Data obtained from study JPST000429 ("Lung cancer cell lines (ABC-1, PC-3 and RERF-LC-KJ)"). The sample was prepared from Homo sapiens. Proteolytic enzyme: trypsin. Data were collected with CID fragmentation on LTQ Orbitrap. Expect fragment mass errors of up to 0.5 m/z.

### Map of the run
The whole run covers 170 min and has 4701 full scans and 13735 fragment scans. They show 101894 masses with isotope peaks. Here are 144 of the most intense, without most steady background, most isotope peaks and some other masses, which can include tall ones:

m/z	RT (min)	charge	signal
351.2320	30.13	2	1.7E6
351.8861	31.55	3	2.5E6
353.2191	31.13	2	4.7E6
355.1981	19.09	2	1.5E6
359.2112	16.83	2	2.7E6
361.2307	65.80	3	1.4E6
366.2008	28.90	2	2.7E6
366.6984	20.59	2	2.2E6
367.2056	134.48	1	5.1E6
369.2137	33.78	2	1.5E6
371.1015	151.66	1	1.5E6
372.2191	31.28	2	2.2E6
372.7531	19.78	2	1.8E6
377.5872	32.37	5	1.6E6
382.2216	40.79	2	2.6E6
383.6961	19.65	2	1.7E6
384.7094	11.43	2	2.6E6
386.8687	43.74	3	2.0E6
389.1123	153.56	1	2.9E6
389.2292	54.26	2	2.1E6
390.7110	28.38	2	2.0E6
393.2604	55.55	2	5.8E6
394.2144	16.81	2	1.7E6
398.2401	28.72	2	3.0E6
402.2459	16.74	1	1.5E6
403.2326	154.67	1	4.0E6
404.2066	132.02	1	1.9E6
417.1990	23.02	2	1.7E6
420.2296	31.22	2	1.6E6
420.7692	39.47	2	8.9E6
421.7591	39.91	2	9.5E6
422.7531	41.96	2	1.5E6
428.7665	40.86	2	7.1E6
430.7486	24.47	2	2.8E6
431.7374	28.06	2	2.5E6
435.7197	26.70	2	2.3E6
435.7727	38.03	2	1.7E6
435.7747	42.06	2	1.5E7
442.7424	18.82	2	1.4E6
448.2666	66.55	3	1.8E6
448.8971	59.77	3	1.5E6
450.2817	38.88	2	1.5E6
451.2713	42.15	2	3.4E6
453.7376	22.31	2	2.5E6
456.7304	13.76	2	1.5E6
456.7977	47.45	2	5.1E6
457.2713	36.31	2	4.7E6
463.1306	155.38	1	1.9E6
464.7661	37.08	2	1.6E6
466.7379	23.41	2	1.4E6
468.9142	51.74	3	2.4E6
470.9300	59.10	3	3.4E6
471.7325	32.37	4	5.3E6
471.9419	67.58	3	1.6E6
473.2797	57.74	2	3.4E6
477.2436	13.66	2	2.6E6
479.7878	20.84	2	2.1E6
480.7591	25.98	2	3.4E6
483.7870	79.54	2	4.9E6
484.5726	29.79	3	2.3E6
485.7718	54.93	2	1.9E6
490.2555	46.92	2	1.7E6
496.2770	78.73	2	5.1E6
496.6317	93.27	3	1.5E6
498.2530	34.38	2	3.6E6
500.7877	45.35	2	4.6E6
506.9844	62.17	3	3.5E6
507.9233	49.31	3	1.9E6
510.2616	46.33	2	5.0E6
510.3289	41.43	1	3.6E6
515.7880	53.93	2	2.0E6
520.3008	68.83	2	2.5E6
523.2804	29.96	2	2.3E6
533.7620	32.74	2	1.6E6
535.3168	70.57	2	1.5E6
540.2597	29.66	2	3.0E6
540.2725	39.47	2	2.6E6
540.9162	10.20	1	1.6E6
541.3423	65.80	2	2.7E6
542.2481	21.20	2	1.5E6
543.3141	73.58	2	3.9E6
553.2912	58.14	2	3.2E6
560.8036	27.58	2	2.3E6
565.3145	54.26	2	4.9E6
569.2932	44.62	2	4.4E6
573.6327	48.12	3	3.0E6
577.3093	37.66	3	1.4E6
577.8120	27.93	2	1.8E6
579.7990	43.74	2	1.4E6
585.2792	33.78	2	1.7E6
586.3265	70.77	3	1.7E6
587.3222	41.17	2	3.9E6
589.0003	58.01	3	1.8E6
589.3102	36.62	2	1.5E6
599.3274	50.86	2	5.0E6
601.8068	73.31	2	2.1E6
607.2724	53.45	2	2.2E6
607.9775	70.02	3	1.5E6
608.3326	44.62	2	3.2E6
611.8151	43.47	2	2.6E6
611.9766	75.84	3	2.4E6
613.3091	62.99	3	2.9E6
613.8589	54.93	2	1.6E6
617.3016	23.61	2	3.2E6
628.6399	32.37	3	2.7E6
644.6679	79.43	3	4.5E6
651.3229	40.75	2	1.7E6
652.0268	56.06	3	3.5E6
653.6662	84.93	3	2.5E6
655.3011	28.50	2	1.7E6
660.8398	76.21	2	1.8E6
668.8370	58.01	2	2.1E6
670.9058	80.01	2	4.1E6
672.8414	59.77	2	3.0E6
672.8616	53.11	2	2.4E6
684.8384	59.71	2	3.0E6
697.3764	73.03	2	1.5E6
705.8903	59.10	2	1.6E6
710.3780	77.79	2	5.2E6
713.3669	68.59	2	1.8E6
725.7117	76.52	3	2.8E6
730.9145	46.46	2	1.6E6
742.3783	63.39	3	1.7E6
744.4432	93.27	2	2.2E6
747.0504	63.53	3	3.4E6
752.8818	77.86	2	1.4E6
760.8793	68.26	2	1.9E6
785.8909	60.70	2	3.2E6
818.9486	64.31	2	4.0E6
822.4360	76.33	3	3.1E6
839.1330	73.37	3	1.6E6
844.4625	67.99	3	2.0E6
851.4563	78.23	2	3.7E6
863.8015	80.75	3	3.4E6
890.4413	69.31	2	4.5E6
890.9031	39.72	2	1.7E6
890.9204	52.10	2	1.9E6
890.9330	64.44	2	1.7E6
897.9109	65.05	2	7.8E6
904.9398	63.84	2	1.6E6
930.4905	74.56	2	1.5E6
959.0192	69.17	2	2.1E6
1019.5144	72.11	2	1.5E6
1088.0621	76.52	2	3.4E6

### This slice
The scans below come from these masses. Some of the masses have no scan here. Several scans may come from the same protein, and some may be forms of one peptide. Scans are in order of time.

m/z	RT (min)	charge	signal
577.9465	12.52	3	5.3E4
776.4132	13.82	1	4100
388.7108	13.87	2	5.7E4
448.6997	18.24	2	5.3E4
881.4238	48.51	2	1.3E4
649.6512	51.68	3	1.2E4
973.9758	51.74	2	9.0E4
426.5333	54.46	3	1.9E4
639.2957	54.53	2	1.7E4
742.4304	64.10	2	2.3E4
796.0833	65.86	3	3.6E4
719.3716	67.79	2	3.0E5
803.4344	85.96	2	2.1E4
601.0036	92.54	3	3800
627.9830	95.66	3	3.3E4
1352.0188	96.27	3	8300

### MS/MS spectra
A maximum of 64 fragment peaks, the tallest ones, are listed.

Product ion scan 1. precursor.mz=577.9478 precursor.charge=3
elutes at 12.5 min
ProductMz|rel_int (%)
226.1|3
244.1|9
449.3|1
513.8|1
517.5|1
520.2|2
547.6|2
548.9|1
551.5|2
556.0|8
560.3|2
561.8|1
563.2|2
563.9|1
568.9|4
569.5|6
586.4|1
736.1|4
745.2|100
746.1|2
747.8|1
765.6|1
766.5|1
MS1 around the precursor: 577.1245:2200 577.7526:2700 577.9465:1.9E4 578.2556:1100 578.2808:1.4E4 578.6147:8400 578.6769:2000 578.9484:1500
Best hit: M(ox)LSDPMSQSVADLPPK
Probability correct: 0.70
Runners-up: MLSDPM(ox)SQSVADLPPK, probability 0.20
The fragments leave the site open.
Source protein: G protein-activated inward rectifier potassium channel 1 (KCNJ3, P48549)
Peak annotations, taking the likeliest candidate: 226.1 -> y2-H2O, 244.1 -> y2, 560.3 -> b5, 569.5 -> y5, 745.2 -> b14++

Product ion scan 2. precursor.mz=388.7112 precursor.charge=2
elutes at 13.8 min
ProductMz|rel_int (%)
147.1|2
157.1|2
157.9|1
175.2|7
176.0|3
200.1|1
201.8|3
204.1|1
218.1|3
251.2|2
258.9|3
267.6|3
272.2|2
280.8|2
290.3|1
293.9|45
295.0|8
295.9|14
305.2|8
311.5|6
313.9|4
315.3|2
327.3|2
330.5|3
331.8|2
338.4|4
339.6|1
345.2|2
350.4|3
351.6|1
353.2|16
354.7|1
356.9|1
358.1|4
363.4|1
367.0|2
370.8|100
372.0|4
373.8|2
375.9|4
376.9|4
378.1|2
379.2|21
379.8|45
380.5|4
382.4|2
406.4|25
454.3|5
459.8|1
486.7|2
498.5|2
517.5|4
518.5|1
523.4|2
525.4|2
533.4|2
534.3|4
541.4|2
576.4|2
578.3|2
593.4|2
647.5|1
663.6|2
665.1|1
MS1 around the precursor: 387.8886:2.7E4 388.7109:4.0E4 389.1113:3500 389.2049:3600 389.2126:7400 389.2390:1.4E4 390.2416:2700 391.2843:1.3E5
Best hit: EIQTSAK
Probability correct: 0.99
Source protein: Cytoskeleton-associated protein 4 (CKAP4, Q07065)
Peak annotations: 147.1 -> y1, 218.1 -> y2, 305.2 -> y3, 353.2 -> b3-H2O, 379.8 -> precursor-H2O++, 406.4 -> y4, 454.3 -> b4-H2O, 534.3 -> y5

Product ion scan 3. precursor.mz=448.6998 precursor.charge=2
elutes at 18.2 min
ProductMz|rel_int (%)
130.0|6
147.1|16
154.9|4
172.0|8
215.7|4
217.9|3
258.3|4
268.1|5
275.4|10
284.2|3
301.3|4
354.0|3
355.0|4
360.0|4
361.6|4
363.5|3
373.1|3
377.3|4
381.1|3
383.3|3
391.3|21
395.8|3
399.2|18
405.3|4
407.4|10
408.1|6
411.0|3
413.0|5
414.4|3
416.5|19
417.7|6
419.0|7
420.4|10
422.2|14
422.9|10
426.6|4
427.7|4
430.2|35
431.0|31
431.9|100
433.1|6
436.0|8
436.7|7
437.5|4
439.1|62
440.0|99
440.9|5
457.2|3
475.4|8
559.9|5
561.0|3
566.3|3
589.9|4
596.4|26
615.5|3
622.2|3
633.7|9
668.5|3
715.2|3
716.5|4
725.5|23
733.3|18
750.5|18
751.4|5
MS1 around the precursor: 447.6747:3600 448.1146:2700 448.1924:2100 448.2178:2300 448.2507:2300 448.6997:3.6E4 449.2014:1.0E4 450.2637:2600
Best hit: GNEC[+71.0371]FQK
Probability correct: 0.90
Source protein: Stress-induced-phosphoprotein 1 (STIP1, P31948)
Peak annotations: 147.1 -> y1, 172.0 -> b2, 258.3 -> y2-NH3, 275.4 -> y2, 284.2 -> b3-NH3, 301.3 -> b3, 405.3 -> y3-NH3, 420.4 -> y6++, 422.2 -> y3, 440.0 -> precursor-H2O++, 475.4 -> b4, 596.4 -> y4, 725.5 -> y5, 733.3 -> b6-NH3, 750.5 -> b6, 751.4 -> b6 M+1

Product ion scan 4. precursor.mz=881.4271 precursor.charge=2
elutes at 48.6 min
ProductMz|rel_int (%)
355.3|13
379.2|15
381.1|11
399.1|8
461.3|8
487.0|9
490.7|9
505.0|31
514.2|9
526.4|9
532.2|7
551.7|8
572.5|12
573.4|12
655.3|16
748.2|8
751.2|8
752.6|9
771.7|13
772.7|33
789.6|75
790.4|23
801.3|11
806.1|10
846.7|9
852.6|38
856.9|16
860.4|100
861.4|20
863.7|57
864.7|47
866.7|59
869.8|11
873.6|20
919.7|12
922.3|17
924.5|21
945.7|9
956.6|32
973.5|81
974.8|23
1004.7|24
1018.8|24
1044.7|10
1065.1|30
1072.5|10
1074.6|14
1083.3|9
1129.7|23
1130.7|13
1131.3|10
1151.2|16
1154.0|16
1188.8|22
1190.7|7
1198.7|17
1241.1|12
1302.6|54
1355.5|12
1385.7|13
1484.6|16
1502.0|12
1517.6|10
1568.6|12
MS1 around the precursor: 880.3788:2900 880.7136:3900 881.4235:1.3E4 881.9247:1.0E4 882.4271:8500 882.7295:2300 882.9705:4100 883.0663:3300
Best hit: C[+71.0371]SQDQGVLASELAQNK
Probability correct: 0.90
Source protein: Coiled-coil domain-containing protein 86 (CCDC86, Q9H6F5)
Peak annotations: 505.0 -> b4, 751.2 -> y14++, 789.6 -> y7, 790.4 -> y7 M+1, 860.4 -> y8, 861.4 -> y8 M+1, 973.5 -> y9 or b9, 1072.5 -> y10, 1129.7 -> y11, 1130.7 -> y11 M+1, 1302.6 -> b12

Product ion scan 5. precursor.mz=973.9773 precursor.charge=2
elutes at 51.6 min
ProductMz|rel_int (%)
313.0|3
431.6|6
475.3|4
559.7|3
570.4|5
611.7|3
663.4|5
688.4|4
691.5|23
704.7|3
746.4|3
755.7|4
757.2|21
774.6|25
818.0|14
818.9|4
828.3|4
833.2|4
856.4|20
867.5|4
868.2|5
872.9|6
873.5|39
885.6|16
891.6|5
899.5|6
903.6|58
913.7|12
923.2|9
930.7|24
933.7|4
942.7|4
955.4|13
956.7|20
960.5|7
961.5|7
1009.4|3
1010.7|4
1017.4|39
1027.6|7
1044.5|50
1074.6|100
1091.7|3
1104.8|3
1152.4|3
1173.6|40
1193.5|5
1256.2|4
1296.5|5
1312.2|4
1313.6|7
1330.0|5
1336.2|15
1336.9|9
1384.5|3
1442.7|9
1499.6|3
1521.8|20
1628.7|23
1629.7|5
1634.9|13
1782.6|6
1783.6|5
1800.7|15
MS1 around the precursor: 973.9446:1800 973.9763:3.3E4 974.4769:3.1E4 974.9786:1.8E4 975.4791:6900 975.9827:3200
Best hit: QMLKVSSENSNPEQDLK
Probability correct: 0.85
Source protein: POTE ankyrin domain family member G (POTEG, Q6S5H5)
Peak annotations: 746.4 -> a7, 757.2 -> b7-NH3, 774.6 -> b7, 885.6 -> b8-H2O, 903.6 -> b8, 930.7 -> y8, 1017.4 -> b9, 1027.6 -> y9-NH3, 1044.5 -> y9, 1104.8 -> b10, 1173.6 -> y10, 1800.7 -> b16

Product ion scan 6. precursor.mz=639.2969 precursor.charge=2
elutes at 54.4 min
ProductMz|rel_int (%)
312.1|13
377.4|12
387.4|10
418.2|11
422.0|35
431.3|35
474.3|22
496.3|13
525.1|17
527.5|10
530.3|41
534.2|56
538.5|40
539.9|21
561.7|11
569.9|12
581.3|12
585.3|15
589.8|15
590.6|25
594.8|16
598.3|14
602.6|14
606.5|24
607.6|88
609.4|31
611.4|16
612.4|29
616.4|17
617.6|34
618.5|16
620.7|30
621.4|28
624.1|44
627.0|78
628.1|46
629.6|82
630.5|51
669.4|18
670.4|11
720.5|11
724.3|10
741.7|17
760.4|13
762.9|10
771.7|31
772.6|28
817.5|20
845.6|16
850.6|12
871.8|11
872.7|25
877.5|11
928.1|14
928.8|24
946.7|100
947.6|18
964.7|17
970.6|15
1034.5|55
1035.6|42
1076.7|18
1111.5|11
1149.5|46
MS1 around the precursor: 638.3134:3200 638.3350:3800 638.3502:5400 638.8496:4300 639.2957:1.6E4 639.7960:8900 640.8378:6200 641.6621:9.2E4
Best hit: KDYFDM(ox)FAPK
Probability correct: 0.90
Source protein: Paxillin (PXN, P49023)
Peak annotations: 609.4 -> y5, 669.4 -> b5, 724.3 -> y6, 1034.5 -> y8, 1035.6 -> y8 M+1, 1149.5 -> y9

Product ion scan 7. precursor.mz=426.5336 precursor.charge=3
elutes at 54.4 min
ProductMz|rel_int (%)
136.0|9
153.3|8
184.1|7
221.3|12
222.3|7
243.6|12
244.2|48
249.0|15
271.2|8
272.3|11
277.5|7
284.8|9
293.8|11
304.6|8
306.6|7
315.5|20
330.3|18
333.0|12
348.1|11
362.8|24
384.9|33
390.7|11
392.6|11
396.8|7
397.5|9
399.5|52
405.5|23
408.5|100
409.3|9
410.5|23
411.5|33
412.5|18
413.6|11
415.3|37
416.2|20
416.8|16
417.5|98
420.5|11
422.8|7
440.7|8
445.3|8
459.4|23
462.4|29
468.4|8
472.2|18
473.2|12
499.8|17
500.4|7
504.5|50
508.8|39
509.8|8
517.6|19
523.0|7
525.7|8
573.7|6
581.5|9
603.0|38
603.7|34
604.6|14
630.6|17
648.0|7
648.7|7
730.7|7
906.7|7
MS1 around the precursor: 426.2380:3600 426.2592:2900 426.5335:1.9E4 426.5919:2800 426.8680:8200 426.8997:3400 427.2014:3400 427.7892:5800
Best hit: KDYFDM(ox)FAPK
Probability correct: 0.85
Source protein: Paxillin (PXN, P49023)
Peak annotations: 136.0 -> immonium Y, 244.2 -> y2 or b2, 315.5 -> y3, 362.8 -> y6++, 408.5 -> b6++, 445.3 -> y4-NH3, 462.4 -> y4, 508.8 -> b8-H2O++ or y8-H2O++, 517.6 -> y8++ or b8++

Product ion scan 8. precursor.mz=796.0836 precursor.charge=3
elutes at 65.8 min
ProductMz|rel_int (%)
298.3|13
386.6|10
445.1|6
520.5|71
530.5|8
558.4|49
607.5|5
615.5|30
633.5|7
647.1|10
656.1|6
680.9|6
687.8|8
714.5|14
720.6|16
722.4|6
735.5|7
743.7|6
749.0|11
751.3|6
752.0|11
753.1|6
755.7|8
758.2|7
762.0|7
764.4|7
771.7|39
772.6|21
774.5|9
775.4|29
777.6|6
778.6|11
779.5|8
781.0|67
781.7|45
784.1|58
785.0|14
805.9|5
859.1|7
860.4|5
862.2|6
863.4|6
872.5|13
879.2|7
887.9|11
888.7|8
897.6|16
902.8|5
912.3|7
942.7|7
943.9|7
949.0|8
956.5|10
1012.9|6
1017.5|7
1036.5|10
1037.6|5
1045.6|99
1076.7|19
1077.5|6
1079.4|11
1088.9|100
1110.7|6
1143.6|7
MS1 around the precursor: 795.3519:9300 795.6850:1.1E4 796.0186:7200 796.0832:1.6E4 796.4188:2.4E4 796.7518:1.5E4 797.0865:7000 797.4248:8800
Best hit: MTTQQIDLQGPGPWGFRLVGGK
Probability correct: 0.60
Source protein: PDZ and LIM domain protein 1 (PDLIM1, O00151), if the peptide is right
Peak annotations: 607.5 -> b11++, 777.6 -> b14++, 805.9 -> b15++

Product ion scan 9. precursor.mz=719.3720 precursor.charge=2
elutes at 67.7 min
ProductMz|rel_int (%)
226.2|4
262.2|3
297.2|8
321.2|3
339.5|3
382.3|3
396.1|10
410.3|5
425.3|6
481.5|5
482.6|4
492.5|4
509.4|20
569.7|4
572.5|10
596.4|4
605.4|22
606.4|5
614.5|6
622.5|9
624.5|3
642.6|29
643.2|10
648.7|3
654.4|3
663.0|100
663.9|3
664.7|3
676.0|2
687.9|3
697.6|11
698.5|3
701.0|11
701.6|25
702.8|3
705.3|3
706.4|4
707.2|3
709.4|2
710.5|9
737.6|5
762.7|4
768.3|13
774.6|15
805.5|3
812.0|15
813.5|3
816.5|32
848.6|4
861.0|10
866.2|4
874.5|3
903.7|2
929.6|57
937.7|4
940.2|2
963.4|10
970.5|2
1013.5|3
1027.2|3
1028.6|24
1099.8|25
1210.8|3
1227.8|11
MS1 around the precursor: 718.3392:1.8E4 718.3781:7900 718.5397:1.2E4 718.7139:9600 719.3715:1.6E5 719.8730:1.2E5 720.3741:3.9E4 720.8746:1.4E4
Best hit: IPQAVIDEFYSR
Probability correct: 0.99
Source protein: V-type proton ATPase subunit B, kidney isoform (ATP6V1B1, P15313)
Peak annotations: 262.2 -> y2, 382.3 -> a4, 410.3 -> b4, 425.3 -> y3, 481.5 -> a5, 492.5 -> b5-NH3, 509.4 -> b5, 572.5 -> y4, 605.4 -> b6-NH3 or y10-H2O++, 614.5 -> y10++, 622.5 -> b6, 663.0 -> y11++, 701.6 -> y5, 710.5 -> precursor-H2O++, 737.6 -> b7, 816.5 -> y6, 848.6 -> b8-H2O, 929.6 -> y7, 1028.6 -> y8, 1099.8 -> y9, 1210.8 -> y10-NH3, 1227.8 -> y10

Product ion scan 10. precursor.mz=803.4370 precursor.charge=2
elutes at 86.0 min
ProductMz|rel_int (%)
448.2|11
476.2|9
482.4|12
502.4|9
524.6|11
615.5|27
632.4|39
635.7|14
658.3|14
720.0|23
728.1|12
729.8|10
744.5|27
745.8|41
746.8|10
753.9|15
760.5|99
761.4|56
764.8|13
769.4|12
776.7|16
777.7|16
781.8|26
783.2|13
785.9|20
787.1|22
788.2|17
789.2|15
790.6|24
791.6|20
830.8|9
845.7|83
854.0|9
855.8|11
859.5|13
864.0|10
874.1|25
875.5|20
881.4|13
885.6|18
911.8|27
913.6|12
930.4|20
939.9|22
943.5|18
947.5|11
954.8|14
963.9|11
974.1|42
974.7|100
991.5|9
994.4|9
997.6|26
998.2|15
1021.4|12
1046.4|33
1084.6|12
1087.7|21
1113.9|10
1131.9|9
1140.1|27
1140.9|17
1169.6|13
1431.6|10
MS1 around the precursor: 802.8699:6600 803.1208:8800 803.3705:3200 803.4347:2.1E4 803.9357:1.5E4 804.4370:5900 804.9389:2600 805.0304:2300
Best hit: FNEQIEPIYALLR
Probability correct: 0.98
Source protein: General transcription factor IIE subunit 1 (GTF2E1, P29083)
Peak annotations: 502.4 -> b4-NH3, 615.5 -> b5-NH3, 632.4 -> b5, 744.5 -> b6-NH3, 845.7 -> y7, 974.7 -> y8, 1087.7 -> y9

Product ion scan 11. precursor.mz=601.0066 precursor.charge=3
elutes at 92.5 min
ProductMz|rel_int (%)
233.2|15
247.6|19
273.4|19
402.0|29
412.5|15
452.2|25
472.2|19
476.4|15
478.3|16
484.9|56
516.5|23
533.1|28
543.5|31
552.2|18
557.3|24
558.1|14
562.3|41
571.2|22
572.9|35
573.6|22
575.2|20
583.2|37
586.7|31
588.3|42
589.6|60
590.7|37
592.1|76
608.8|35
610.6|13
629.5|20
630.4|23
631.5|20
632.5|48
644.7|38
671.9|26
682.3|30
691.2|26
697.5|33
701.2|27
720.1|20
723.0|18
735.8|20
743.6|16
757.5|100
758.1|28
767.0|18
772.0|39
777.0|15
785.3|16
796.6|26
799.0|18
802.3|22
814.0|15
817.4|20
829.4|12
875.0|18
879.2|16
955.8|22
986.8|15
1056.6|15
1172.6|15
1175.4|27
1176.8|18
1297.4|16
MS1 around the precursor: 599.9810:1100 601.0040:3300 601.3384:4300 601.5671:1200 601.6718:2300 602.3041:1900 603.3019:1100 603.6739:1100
Best hit: GFYGIEHALALDILIR
Probability correct: 0.90
Source protein: General transcription factor IIE subunit 1 (GTF2E1, P29083)
Peak annotations: 533.1 -> y14+++, 586.7 -> b11++, 629.5 -> y5, 632.5 -> y11++, 644.7 -> b12++, 701.2 -> b13++, 757.5 -> b14++, 799.0 -> y14++, 814.0 -> b15++, 1172.6 -> b11

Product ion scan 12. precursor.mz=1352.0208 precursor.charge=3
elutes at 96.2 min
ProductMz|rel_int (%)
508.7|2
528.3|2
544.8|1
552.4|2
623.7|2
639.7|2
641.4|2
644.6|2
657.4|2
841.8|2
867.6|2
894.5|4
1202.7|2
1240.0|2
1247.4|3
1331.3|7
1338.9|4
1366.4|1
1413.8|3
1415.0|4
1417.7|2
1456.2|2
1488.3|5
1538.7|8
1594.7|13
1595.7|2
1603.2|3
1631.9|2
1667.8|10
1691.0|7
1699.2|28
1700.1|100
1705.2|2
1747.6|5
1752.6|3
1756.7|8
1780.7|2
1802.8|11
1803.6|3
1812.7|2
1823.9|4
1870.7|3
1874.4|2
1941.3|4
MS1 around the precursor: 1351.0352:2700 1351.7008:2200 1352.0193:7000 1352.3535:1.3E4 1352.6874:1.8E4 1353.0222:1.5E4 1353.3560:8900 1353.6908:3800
Best hit: GGSITQIPILTM(ox)PNDDITHPIPDLTGFITEGQIYVDR
Probability correct: 0.60
Source protein: V-type proton ATPase subunit B, kidney isoform (ATP6V1B1, P15313), if the peptide is right
Peak annotations: 657.4 -> b7, 867.6 -> b9, 1247.4 -> y33+++, 1413.8 -> y25++, 1538.7 -> b29++, 1594.7 -> y28++ or y14-NH3, 1603.2 -> b30++, 1699.2 -> y30++, 1823.9 -> y16, 1870.7 -> y33++

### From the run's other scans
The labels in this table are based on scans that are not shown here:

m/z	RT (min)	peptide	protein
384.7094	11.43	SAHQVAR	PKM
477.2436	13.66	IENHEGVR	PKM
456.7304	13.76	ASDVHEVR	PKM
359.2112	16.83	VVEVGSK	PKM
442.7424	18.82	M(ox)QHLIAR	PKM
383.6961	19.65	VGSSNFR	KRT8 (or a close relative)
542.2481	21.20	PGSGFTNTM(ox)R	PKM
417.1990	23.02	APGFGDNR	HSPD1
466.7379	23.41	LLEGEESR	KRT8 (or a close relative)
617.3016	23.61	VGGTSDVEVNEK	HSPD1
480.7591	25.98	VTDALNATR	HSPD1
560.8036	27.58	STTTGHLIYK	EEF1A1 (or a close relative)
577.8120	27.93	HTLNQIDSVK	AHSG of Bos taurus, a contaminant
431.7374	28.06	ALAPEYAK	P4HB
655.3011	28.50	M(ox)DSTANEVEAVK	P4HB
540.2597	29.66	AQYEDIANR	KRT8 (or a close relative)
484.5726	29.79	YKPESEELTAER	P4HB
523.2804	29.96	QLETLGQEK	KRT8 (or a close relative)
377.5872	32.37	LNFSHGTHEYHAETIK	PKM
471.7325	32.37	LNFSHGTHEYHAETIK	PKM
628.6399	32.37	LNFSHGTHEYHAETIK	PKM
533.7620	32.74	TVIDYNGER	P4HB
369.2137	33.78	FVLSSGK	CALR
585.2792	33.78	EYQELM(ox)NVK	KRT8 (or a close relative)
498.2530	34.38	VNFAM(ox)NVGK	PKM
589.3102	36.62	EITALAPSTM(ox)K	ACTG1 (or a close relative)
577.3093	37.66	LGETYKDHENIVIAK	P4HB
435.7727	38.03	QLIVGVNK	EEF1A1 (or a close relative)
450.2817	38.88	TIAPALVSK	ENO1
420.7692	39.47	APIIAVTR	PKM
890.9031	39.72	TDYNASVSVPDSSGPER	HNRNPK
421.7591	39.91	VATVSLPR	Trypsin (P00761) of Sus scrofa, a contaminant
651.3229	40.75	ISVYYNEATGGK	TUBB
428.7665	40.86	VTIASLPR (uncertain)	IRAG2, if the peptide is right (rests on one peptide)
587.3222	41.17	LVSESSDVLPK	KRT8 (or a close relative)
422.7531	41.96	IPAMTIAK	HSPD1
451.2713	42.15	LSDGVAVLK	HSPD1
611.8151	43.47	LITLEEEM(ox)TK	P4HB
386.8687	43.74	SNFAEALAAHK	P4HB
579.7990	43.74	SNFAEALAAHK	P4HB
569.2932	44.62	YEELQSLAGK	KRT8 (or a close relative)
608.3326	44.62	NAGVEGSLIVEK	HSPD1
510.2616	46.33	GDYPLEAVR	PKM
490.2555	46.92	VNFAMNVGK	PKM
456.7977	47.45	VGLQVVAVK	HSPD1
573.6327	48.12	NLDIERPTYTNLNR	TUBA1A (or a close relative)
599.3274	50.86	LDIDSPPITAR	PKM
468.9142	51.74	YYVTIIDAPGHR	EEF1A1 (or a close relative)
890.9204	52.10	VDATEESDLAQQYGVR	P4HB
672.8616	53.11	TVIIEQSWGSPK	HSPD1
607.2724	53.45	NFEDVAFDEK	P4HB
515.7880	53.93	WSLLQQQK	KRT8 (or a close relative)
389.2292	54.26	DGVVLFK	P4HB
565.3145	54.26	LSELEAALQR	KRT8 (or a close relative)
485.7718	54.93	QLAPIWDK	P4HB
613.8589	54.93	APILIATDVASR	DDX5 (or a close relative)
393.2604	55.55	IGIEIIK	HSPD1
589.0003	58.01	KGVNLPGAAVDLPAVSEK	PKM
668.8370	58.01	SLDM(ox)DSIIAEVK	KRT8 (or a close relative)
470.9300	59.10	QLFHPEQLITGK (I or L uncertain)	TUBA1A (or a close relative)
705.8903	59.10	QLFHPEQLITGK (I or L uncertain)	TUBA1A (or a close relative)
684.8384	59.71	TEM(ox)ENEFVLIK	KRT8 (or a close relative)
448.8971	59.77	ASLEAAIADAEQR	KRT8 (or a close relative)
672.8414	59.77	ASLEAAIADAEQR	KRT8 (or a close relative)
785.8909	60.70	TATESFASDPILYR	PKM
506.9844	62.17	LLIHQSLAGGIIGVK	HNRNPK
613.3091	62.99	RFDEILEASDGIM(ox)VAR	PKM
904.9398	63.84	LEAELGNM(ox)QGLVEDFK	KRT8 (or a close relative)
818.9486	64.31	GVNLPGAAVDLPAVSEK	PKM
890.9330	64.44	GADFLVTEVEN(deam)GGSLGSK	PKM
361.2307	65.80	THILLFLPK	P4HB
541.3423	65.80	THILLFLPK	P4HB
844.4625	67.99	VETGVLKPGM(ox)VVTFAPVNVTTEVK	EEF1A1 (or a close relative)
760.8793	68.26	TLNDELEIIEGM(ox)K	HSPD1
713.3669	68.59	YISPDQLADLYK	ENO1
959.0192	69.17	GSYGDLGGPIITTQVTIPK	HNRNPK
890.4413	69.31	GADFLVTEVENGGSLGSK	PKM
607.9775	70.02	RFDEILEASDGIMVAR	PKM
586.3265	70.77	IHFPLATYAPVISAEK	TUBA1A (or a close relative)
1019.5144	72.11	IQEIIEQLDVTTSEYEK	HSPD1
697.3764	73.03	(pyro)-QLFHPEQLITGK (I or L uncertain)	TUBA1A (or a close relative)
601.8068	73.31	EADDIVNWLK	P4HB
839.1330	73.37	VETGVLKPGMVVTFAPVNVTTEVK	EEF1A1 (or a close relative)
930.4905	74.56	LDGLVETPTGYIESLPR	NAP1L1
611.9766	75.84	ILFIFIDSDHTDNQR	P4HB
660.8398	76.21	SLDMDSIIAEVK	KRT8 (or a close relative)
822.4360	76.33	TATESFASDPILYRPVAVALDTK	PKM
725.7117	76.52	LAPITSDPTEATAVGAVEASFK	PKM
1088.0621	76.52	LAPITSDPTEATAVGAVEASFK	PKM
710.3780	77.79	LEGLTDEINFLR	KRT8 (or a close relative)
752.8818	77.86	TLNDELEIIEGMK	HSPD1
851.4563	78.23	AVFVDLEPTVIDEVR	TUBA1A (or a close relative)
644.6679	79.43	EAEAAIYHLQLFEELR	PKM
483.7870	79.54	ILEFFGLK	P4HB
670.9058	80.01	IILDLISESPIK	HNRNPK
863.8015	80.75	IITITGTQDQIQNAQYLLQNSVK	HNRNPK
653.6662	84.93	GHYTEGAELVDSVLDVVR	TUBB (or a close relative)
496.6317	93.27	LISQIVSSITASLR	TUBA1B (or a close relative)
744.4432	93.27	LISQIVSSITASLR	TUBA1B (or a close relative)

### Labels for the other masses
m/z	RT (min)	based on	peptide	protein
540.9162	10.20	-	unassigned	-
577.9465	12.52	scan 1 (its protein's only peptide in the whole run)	M(ox)LSDPMSQSVADLPPK (site uncertain)	KCNJ3 (rests on one peptide)
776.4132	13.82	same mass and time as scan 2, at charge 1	EIQTSAK	CKAP4
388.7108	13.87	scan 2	EIQTSAK	CKAP4
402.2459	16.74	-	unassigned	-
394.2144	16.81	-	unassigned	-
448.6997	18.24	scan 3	GNEC[+71.0371]FQK	STIP1
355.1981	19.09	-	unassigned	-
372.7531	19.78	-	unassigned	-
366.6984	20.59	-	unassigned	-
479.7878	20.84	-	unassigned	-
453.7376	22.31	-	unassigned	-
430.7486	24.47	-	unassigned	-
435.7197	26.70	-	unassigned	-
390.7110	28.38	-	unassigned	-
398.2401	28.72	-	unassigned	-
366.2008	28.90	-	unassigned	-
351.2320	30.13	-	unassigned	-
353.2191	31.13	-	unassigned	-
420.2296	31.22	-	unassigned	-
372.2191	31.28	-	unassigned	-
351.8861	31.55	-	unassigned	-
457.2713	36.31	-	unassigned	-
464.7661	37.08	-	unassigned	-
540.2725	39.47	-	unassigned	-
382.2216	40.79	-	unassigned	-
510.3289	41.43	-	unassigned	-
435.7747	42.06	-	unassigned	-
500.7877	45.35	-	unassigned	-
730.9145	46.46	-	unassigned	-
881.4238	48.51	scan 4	C[+71.0371]SQDQGVLASELAQNK	CCDC86
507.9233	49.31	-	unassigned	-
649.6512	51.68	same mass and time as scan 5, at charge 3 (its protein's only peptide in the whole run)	QMLKVSSENSNPEQDLK	POTEG (rests on one peptide)
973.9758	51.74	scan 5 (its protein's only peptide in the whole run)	QMLKVSSENSNPEQDLK	POTEG (rests on one peptide)
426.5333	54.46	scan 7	KDYFDM(ox)FAPK	PXN
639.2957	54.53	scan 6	KDYFDM(ox)FAPK	PXN
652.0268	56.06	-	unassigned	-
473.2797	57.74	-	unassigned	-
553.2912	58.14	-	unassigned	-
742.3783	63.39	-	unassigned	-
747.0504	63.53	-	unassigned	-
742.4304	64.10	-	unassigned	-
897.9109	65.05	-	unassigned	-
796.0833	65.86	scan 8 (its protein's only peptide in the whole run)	MTTQQIDLQGPGPWGFRLVGGK (uncertain)	PDLIM1, if the peptide is right (rests on one peptide)
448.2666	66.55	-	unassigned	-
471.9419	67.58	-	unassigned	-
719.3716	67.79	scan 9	IPQAVIDEFYSR	ATP6V1B1
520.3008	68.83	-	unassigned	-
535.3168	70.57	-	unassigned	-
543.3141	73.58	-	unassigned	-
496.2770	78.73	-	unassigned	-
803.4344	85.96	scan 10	FNEQIEPIYALLR	GTF2E1
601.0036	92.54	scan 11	GFYGIEHALALDILIR	GTF2E1
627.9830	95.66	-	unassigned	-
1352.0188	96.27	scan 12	GGSITQIPILTM(ox)PNDDITHPIPDLTGFITEGQIYVDR (uncertain)	ATP6V1B1, if the peptide is right
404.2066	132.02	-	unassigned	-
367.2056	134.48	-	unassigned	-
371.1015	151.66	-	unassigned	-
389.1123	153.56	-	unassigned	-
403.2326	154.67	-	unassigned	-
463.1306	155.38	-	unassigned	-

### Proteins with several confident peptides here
- Scans 10 and 11: 2 peptides of General transcription factor IIE subunit 1 (GTF2E1, P29083). These scans cover residues 24-39 and 180-192 of its 439 residues.